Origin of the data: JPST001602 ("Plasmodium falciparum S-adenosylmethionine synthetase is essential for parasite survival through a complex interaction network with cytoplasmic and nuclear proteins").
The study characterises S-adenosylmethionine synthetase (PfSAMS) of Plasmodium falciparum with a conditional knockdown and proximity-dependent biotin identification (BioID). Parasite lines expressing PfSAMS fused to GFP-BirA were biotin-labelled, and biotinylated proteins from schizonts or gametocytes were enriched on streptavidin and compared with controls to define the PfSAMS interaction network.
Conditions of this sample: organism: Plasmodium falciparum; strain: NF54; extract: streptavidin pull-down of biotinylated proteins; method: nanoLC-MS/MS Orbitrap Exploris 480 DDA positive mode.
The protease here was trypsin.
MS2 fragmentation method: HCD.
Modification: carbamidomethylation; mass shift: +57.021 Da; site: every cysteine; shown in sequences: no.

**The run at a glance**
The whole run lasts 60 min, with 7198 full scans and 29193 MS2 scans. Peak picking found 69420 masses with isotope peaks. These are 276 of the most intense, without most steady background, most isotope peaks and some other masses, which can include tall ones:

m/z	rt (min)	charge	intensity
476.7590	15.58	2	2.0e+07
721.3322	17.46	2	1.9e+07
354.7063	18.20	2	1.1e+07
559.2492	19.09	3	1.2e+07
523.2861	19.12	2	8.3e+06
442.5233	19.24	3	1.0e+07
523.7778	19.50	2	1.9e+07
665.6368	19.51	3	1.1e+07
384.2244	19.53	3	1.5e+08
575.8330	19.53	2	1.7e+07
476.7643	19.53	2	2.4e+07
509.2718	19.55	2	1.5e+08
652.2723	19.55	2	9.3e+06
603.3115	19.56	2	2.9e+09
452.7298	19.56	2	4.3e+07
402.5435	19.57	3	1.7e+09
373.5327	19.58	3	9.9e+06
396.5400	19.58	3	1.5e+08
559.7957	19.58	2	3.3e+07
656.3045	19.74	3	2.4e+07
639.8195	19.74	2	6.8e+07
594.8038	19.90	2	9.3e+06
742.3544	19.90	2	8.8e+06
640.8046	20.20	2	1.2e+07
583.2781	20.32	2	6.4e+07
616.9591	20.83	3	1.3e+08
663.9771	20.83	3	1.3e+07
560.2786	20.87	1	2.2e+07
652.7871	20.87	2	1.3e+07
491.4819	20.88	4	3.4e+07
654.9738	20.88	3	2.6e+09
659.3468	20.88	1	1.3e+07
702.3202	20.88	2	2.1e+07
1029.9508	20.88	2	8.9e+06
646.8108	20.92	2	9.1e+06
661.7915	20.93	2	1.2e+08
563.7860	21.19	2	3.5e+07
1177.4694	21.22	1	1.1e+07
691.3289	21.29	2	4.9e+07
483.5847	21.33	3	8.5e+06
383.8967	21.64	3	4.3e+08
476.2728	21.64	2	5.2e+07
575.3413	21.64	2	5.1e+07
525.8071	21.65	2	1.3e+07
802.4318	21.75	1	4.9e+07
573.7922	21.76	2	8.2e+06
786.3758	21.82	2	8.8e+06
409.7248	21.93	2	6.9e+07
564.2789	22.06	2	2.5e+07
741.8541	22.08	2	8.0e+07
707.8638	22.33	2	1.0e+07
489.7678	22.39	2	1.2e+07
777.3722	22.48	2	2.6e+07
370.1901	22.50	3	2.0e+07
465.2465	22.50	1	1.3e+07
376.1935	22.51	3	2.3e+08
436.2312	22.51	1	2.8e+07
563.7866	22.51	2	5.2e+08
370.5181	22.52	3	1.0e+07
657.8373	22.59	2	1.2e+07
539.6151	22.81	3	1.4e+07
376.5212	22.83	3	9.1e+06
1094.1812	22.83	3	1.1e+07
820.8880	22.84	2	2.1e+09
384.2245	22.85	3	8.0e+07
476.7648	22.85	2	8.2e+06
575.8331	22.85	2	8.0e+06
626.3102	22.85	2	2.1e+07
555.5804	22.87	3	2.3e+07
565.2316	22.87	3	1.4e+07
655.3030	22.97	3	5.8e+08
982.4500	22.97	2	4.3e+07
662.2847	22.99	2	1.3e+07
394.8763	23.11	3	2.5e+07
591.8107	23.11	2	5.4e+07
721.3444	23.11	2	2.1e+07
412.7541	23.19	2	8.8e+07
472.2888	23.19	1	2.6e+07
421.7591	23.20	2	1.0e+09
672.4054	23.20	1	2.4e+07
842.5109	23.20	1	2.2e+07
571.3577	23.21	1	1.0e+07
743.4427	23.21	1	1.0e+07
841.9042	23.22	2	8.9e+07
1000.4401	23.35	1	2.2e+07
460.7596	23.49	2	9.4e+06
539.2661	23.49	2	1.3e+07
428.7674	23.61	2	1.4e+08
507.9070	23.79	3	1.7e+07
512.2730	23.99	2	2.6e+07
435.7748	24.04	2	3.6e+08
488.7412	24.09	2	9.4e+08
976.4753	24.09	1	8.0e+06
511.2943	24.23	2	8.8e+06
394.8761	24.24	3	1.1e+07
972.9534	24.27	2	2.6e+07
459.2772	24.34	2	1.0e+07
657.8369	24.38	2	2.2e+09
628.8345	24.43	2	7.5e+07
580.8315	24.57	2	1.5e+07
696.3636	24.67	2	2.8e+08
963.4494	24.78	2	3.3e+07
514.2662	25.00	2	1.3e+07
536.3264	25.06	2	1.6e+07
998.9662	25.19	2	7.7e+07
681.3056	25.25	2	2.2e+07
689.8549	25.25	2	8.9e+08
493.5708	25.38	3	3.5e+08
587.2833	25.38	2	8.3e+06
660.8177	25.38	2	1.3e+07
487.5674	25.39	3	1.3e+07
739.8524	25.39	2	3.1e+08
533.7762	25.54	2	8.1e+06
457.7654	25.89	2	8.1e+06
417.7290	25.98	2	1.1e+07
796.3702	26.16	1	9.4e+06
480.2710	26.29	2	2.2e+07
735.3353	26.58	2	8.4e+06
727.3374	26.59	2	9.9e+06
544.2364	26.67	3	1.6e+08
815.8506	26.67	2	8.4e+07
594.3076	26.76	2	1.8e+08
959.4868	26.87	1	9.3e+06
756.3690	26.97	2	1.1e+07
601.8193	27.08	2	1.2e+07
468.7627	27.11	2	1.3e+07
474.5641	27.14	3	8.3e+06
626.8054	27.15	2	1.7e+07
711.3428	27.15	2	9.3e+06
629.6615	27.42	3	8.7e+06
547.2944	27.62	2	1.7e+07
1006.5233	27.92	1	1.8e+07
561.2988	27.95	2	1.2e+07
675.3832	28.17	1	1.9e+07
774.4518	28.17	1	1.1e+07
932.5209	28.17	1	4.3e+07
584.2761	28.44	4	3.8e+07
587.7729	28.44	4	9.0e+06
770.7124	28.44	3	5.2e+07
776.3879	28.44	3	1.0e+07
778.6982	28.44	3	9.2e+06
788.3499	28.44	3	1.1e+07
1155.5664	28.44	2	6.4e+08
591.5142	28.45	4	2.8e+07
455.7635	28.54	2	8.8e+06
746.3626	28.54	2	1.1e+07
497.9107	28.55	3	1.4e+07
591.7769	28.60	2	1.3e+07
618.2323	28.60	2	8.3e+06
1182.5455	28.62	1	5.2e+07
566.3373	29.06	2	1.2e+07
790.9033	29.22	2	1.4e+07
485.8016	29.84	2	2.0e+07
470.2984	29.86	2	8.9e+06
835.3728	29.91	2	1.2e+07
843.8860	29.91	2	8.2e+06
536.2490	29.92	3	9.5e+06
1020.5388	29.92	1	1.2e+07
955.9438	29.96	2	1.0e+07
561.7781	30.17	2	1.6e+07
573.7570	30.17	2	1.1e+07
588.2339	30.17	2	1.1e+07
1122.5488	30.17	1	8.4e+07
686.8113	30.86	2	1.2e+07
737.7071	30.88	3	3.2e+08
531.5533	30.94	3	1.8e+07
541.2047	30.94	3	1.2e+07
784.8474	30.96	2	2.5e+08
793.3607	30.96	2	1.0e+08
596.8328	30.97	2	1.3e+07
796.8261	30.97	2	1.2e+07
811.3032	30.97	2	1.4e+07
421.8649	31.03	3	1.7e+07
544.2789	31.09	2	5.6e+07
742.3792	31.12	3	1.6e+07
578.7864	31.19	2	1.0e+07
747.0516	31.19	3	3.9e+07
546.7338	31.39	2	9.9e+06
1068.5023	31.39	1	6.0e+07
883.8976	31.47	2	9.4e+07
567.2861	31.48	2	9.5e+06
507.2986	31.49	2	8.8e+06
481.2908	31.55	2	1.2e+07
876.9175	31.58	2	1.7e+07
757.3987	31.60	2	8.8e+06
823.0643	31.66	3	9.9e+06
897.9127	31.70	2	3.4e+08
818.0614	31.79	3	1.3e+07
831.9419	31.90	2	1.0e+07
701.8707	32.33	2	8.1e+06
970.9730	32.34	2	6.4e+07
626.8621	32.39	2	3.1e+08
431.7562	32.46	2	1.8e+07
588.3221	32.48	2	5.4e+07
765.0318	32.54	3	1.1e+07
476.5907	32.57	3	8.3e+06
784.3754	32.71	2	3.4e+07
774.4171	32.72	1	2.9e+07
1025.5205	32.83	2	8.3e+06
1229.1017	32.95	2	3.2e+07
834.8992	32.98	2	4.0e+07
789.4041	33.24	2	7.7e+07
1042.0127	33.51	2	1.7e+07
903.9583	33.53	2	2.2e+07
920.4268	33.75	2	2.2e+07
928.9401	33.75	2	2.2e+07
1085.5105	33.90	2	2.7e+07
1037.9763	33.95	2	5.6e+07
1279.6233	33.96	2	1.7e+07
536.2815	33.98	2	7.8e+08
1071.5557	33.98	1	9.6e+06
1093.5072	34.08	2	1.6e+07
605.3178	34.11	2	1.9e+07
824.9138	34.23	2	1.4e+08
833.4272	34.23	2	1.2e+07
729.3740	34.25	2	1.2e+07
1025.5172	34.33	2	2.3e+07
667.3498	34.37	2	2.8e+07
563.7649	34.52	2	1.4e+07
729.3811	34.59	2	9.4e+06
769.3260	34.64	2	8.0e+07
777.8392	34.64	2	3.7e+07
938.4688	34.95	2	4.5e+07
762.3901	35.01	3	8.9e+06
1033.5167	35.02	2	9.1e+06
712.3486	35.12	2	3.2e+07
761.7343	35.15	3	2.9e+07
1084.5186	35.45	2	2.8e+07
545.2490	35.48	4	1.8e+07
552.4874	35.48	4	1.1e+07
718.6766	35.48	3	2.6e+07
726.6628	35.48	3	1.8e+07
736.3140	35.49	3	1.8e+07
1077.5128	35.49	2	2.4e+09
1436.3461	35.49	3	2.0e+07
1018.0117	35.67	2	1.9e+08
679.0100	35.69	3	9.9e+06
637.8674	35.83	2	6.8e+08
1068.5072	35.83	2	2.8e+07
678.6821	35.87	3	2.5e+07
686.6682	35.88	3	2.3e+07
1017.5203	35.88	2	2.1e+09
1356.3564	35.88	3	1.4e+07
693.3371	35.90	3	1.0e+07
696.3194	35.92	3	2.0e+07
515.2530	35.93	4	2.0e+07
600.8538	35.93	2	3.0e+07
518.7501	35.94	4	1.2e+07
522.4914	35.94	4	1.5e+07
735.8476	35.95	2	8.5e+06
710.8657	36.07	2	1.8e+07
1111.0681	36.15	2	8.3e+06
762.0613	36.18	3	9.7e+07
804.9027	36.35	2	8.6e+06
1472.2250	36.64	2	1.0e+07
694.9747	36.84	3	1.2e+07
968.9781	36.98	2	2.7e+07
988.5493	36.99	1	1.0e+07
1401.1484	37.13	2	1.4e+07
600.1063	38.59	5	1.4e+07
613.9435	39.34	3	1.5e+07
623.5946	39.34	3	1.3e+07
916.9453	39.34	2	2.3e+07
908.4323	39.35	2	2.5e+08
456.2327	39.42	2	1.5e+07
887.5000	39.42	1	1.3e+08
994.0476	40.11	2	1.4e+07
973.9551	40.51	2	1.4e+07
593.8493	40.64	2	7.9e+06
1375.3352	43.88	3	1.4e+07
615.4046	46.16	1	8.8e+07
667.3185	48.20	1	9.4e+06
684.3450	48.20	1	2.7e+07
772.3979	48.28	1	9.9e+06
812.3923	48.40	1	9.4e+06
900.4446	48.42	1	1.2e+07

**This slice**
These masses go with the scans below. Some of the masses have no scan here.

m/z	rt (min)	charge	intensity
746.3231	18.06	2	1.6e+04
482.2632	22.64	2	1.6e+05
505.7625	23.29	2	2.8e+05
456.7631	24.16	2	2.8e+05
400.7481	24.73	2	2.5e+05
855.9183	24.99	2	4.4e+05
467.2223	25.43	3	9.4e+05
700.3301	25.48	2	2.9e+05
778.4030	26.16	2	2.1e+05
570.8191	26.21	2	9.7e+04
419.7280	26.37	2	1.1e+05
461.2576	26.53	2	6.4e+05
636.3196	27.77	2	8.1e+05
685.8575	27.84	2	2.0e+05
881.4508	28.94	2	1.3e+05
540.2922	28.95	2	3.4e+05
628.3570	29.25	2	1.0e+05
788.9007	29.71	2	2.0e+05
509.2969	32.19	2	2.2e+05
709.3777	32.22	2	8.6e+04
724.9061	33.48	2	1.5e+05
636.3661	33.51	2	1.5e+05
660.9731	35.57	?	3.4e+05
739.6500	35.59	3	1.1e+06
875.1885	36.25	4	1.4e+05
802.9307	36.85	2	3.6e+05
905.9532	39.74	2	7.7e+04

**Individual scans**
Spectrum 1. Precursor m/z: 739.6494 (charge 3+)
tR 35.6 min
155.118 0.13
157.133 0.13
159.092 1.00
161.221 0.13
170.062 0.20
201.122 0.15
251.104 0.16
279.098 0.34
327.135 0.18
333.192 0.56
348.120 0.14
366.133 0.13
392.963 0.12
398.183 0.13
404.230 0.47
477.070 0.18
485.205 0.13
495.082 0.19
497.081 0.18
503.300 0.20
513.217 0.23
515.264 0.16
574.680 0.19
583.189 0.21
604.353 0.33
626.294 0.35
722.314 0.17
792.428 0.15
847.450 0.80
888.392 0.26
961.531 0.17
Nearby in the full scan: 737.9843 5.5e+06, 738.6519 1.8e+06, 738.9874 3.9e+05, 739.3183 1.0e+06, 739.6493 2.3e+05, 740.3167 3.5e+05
Top hit: no confident match

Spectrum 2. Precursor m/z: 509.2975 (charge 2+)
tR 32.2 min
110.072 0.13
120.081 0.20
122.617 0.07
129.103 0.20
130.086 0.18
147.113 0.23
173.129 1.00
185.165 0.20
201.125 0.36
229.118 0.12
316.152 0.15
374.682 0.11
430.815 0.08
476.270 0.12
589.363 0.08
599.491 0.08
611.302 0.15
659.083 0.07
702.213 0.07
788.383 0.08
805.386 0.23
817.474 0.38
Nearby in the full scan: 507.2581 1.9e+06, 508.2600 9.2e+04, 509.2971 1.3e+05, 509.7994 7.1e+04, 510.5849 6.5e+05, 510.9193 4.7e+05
Top hit: unassigned

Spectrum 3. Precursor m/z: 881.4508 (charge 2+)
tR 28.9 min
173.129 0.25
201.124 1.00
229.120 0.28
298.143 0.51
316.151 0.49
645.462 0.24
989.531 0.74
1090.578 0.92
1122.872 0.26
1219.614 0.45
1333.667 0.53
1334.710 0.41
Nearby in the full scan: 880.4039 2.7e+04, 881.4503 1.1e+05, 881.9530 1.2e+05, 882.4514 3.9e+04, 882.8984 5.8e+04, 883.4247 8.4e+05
Top hit: DLSLNETSGLTNEQLK
Match confidence: 0.90
Matched peaks: 989.53 [y9], 1090.58 [y10], 1219.61 [y11], 1333.67 [y12], 229.12 [b2], 316.15 [b3], 298.14 [b3-H2O], 201.12 [a2]

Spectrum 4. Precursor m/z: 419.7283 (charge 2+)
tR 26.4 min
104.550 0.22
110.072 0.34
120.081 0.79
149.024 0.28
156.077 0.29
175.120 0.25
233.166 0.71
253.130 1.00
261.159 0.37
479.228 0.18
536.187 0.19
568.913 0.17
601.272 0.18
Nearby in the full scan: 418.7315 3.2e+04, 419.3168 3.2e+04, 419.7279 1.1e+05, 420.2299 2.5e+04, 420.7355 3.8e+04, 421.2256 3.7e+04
Top hit: LFVPEPH
Match confidence: 0.98
Matched peaks: 156.08 [y1], 253.13 [y2], 479.23 [y4], 261.16 [b2], 233.17 [a2], 110.07 [immonium H], 120.08 [immonium F]

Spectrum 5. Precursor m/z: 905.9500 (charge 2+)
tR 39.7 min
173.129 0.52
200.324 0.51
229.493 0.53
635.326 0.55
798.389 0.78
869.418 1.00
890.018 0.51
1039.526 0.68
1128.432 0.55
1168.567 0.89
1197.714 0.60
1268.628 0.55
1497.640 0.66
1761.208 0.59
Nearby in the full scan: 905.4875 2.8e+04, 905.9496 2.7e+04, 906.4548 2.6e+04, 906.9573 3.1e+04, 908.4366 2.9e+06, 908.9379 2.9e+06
Top hit: SLIDDVEAVAYPSFER
Match confidence: 0.90
Matched peaks: 635.33 [y5], 798.39 [y6], 869.42 [y7], 1039.53 [y9], 1168.57 [y10], 173.13 [a2]

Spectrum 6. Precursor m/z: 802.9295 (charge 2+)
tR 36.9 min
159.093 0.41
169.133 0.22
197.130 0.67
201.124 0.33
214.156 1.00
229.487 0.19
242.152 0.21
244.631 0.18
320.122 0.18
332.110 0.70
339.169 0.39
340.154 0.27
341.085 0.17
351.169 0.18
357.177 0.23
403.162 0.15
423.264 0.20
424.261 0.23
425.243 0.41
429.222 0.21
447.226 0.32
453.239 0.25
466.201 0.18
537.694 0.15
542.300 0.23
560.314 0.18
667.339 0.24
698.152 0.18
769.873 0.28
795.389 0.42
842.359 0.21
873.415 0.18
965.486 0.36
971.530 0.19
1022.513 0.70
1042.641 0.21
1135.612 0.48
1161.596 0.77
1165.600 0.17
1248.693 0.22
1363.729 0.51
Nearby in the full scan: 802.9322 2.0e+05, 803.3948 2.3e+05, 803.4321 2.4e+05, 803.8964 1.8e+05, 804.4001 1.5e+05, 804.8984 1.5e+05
Top hit: QIDILNIQEDYIK
Match confidence: 0.99
Matched peaks: 423.26 [y3], 667.34 [y5], 795.39 [y6], 1022.51 [y8], 1135.61 [y9], 1248.69 [y10], 1363.73 [y11], 242.15 [b2], 357.18 [b3], 339.17 [b3-H2O], 340.15 [b3-NH3], 453.24 [b4-NH3], 1165.60 [b10-NH3], 214.16 [a2]

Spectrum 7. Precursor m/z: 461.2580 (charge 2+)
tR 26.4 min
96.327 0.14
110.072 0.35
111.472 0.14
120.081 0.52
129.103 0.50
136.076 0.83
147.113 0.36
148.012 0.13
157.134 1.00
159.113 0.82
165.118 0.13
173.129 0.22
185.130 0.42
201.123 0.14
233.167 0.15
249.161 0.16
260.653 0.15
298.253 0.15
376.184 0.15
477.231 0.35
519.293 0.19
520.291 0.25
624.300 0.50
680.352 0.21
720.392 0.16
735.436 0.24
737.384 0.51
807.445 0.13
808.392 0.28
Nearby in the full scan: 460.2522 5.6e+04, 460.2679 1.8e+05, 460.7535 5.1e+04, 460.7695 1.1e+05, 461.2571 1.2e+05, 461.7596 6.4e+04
Top hit: ALLFTNDK
Match confidence: 0.99
Matched peaks: 147.11 [y1], 376.18 [y3], 477.23 [y4], 624.30 [y5], 737.38 [y6], 185.13 [b2], 129.10 [y1-H2O], 157.13 [a2], 120.08 [immonium F]

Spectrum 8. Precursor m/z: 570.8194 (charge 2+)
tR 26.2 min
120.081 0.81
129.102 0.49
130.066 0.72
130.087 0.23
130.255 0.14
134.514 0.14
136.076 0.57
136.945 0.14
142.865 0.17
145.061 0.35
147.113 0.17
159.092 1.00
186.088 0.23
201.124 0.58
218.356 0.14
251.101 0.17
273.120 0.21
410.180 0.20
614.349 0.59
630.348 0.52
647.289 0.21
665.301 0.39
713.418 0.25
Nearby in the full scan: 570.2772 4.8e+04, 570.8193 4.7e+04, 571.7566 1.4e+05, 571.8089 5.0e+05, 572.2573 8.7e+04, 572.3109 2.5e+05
Top hit: unassigned

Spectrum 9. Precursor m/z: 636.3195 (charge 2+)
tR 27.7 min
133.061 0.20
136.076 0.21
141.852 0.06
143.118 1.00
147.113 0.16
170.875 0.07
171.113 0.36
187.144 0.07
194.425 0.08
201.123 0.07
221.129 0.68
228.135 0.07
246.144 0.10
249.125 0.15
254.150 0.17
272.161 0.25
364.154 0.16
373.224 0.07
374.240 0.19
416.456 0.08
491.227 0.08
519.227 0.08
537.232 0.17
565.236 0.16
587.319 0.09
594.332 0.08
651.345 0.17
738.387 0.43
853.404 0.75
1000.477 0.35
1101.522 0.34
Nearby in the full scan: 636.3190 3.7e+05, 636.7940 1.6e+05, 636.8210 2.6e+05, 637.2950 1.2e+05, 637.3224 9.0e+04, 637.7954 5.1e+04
Top hit: GITFDSGGYNLK
Match confidence: 0.99
Matched peaks: 147.11 [y1], 374.24 [y3], 594.33 [y5], 651.35 [y6], 738.39 [y7], 853.40 [y8], 1000.48 [y9], 1101.52 [y10], 171.11 [b2], 272.16 [b3], 254.15 [b3-H2O], 143.12 [a2], 221.13 [internal TF-CO], 228.14 [internal NL], 249.13 [internal TF], 364.15 [internal TFD], 136.08 [immonium Y]

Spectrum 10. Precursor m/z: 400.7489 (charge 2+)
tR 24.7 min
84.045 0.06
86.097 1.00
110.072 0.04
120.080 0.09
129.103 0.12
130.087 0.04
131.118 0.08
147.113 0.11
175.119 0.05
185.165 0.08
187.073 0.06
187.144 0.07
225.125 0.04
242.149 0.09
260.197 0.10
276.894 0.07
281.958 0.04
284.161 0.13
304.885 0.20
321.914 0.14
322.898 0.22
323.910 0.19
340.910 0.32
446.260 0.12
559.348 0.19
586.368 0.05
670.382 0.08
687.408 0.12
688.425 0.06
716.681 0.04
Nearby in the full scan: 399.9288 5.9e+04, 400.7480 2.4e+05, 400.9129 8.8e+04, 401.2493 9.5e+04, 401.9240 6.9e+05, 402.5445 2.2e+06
Top hit: IQIGELK
Match confidence: 0.85
Matched peaks: 147.11 [y1], 260.20 [y2], 446.26 [y4], 559.35 [y5], 687.41 [y6], 242.15 [b2], 129.10 [y1-H2O], 130.09 [y1-NH3], 670.38 [y6-NH3], 225.13 [b2-NH3], 187.07 [internal GE], 84.05 [immonium E-H2O], 86.10 [immonium L/I]

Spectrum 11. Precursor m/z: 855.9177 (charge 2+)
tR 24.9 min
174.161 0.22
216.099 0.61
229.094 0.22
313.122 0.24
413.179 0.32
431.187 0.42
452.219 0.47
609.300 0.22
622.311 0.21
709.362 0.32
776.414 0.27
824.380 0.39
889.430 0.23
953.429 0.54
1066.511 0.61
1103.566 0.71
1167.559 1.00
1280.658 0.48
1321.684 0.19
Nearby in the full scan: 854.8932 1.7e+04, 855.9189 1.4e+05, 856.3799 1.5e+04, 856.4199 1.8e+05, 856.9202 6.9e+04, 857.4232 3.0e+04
Top hit: TNNTLTIEDSGIGM(+15.99)TK
Match confidence: 0.99
Matched peaks: 452.22 [y4], 622.31 [y6], 709.36 [y7], 824.38 [y8], 953.43 [y9], 1066.51 [y10], 1167.56 [y11], 1280.66 [y12], 216.10 [b2], 431.19 [b4], 889.43 [y9-CH4SO], 1103.57 [y11-CH4SO], 413.18 [b4-H2O], 229.09 [internal NN]

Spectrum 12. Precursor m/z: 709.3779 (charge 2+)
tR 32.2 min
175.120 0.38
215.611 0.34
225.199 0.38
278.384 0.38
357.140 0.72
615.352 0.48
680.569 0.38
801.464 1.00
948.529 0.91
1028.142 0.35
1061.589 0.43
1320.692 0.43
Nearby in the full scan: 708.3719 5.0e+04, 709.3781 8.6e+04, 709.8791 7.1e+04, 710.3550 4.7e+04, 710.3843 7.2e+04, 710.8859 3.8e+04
Top hit: PGSDLFSVQALQR
Match confidence: 0.99
Matched peaks: 175.12 [y1], 615.35 [y5], 801.46 [y7], 948.53 [y8], 1320.69 [y12], 357.14 [b4]

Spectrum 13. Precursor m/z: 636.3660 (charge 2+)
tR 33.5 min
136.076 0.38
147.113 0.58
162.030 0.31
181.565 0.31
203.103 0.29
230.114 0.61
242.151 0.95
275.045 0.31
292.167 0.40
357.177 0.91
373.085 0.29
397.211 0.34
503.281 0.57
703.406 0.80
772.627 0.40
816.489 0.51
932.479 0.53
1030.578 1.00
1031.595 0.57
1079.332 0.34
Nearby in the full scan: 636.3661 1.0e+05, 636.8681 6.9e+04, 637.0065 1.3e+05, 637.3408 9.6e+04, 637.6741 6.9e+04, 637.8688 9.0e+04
Top hit: LQDVISLINEK
Match confidence: 0.99
Matched peaks: 147.11 [y1], 503.28 [y4], 703.41 [y6], 816.49 [y7], 1030.58 [y9], 242.15 [b2], 357.18 [b3]

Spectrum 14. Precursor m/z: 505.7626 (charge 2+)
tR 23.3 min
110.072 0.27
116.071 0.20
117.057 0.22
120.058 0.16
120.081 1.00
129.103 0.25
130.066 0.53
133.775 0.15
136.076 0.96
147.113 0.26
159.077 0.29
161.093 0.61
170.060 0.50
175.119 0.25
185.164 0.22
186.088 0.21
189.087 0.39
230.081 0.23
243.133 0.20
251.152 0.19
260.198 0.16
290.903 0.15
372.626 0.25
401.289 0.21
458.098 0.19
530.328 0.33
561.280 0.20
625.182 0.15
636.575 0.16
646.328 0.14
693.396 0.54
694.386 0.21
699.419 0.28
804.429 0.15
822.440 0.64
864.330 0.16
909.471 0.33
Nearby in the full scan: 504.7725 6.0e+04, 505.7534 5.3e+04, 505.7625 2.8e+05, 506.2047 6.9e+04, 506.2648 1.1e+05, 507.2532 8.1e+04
Top hit: TSEYEIIR
Match confidence: 0.99
Matched peaks: 175.12 [y1], 401.29 [y3], 530.33 [y4], 693.40 [y5], 822.44 [y6], 909.47 [y7], 189.09 [b2], 804.43 [y6-H2O], 161.09 [a2], 136.08 [immonium Y]

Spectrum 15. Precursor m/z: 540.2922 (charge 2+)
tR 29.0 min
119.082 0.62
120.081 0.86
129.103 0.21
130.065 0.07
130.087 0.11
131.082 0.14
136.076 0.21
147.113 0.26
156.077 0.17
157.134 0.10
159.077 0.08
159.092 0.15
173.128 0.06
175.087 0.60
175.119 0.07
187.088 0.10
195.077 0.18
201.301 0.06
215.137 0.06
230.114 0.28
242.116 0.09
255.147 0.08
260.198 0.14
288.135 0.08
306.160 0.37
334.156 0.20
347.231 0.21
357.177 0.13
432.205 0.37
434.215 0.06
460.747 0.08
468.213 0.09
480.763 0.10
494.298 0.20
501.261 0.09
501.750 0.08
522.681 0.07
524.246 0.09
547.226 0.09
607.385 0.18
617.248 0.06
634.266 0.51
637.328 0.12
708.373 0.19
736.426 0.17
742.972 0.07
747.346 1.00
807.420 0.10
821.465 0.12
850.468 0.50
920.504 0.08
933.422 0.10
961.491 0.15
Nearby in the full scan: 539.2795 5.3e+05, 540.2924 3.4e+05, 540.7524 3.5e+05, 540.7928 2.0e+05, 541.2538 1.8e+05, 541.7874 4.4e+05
Top hit: TQNELFSLK
Match confidence: 0.99
Matched peaks: 147.11 [y1], 260.20 [y2], 347.23 [y3], 494.30 [y4], 607.39 [y5], 736.43 [y6], 850.47 [y7], 230.11 [b2], 129.10 [y1-H2O], 130.09 [y1-NH3], 961.49 [y8-NH3], 480.76 [y8-H2O^2], 357.18 [internal NEL], 120.08 [immonium F]
Looks chimeric with: FWLSDCPR [z=2] - 175.12 [y1], 334.16 [b2], 432.21 [y3], 634.27 [y5], 747.35 [y6], 933.42 [y7]

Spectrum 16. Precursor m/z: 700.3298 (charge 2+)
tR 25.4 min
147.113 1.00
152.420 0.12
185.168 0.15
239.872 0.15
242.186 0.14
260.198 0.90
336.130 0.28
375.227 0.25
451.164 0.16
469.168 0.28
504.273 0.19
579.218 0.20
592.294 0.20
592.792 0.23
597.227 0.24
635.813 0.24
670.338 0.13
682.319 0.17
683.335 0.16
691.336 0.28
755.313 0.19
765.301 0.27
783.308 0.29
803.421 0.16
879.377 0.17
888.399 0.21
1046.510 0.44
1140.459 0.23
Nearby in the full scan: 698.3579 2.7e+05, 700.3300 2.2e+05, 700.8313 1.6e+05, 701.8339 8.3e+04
Top hit: ESHDQWIEDIK
Match confidence: 0.99
Matched peaks: 147.11 [y1], 260.20 [y2], 375.23 [y3], 504.27 [y4], 803.42 [y6], 1046.51 [y8], 592.29 [y9^2], 635.81 [y10^2], 469.17 [b4], 597.23 [b5], 783.31 [b6], 1140.46 [b9], 242.19 [y2-H2O], 336.13 [b3-H2O], 451.16 [b4-H2O], 579.22 [b5-H2O], 765.30 [b6-H2O], 879.38 [b7-NH3], 755.31 [a6], 691.34 [parent-H2O^2], 592.79 [y9^2 13C]

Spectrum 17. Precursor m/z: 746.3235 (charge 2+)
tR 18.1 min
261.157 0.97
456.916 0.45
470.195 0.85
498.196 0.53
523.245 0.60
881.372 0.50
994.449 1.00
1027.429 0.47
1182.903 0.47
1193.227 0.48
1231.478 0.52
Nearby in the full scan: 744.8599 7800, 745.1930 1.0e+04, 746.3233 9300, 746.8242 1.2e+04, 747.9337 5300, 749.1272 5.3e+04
Top hit: SGDTHLGGEDFDNK
Match confidence: 0.90
Matched peaks: 261.16 [y2], 523.25 [y4], 881.37 [y8], 994.45 [y9], 498.20 [b5], 1231.48 [b12]

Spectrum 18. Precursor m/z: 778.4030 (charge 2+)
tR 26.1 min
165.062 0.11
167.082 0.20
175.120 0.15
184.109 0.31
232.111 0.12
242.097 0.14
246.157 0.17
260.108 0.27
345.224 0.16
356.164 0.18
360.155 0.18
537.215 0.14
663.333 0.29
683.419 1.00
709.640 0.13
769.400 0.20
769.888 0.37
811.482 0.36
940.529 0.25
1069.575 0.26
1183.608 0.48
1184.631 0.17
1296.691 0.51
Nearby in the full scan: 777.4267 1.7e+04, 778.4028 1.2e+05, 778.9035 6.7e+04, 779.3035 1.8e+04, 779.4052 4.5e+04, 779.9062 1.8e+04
Top hit: QMLNEEQPLQVAR
Match confidence: 0.99
Matched peaks: 175.12 [y1], 246.16 [y2], 345.22 [y3], 683.42 [y6], 811.48 [y7], 940.53 [y8], 1069.58 [y9], 1183.61 [y10], 1296.69 [y11], 260.11 [b2], 242.10 [b2-H2O], 356.16 [b3-NH3], 232.11 [a2], 769.40 [parent-H2O^2], 769.89 [parent-NH3^2]

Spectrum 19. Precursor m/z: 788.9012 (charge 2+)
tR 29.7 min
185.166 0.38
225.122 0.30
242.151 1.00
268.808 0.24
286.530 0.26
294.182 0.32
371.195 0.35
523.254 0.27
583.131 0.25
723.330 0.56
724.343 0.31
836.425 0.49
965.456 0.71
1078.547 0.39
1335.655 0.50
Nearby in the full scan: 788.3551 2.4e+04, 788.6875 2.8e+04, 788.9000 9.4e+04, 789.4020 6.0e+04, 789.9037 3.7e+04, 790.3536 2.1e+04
Top hit: LQEQLELAENDFK
Match confidence: 0.99
Matched peaks: 294.18 [y2], 523.25 [y4], 723.33 [y6], 836.43 [y7], 965.46 [y8], 1078.55 [y9], 1335.66 [y11], 242.15 [b2], 371.20 [b3], 225.12 [b2-NH3], 724.34 [b6-NH3]

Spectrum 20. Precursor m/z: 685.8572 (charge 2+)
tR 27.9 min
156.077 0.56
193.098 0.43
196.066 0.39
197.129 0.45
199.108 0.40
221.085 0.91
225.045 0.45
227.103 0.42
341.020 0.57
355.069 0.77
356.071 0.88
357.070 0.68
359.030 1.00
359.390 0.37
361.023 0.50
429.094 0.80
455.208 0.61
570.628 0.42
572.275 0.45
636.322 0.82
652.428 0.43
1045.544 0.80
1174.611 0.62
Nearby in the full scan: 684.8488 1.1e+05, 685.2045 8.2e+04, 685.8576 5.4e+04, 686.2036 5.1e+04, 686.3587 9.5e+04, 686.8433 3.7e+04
Top hit: VPEEVAEELVEK
Match confidence: 0.75
Also possible: PVEEWLQEKGR, probability 0.05
Matched peaks for the leading candidate: 1045.54 [y9], 636.32 [y11^2], 197.13 [b2], 455.21 [b4]

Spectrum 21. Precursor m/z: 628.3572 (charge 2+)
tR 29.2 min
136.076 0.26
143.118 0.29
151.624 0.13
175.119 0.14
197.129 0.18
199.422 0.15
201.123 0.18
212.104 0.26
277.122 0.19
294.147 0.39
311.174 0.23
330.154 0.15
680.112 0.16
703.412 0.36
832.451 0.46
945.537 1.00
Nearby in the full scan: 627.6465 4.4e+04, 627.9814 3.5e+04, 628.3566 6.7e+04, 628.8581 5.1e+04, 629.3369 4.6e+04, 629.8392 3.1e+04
Top hit: NPVLENTISLR
Match confidence: 0.99
Matched peaks: 175.12 [y1], 703.41 [y6], 832.45 [y7], 945.54 [y8], 212.10 [b2], 311.17 [b3], 294.15 [b3-NH3], 197.13 [internal PV], 201.12 [internal IS]

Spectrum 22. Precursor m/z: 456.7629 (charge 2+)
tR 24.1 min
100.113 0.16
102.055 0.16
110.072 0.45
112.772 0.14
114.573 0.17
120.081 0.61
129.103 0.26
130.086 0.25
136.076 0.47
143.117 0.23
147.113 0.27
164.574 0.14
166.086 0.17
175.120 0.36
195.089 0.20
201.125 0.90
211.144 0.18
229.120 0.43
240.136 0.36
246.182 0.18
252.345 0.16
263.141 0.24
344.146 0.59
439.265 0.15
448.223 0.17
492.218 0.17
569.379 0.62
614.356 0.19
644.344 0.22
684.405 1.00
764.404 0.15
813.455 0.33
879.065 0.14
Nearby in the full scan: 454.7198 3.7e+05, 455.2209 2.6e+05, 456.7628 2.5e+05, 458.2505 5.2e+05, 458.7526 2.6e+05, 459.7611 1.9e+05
Top hit: VEDIPLAR
Match confidence: 0.70
Matched peaks: 175.12 [y1], 569.38 [y5], 684.41 [y6], 813.46 [y7], 229.12 [b2], 344.15 [b3], 439.27 [y4-NH3], 201.13 [a2], 211.14 [internal IP], 102.06 [immonium E]

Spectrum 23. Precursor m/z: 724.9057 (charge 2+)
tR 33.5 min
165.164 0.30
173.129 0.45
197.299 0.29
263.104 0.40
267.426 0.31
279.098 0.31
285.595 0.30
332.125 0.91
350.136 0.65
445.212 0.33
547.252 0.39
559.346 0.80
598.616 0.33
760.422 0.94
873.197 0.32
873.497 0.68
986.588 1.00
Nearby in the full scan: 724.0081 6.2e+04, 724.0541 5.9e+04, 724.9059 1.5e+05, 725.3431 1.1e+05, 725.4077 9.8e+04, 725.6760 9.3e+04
Top hit: FDSILLNSPTITK
Match confidence: 0.99
Matched peaks: 559.35 [y5], 760.42 [y7], 873.50 [y8], 986.59 [y9], 263.10 [b2], 350.14 [b3], 332.13 [b3-H2O], 445.21 [b4-H2O]

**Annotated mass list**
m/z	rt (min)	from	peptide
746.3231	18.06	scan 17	SGDTHLGGEDFDNK
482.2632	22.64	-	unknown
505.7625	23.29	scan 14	TSEYEIIR
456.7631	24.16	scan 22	VEDIPLAR (uncertain)
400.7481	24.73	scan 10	IQIGELK
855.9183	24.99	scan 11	TNNTLTIEDSGIGM(+15.99)TK
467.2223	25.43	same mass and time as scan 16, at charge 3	ESHDQWIEDIK
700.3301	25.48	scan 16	ESHDQWIEDIK
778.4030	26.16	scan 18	QMLNEEQPLQVAR
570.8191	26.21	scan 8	unknown
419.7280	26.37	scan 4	LFVPEPH
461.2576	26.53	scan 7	ALLFTNDK
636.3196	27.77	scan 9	GITFDSGGYNLK
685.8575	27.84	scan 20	VPEEVAEELVEK (uncertain)
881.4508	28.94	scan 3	DLSLNETSGLTNEQLK
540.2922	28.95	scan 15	TQNELFSLK
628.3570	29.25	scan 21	NPVLENTISLR
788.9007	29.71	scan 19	LQEQLELAENDFK
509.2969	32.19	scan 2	unknown
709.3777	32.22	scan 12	PGSDLFSVQALQR
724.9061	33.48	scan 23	FDSILLNSPTITK
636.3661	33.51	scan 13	LQDVISLINEK
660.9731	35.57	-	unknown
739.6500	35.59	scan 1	unknown
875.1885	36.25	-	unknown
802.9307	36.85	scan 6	QIDILNIQEDYIK
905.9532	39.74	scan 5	SLIDDVEAVAYPSFER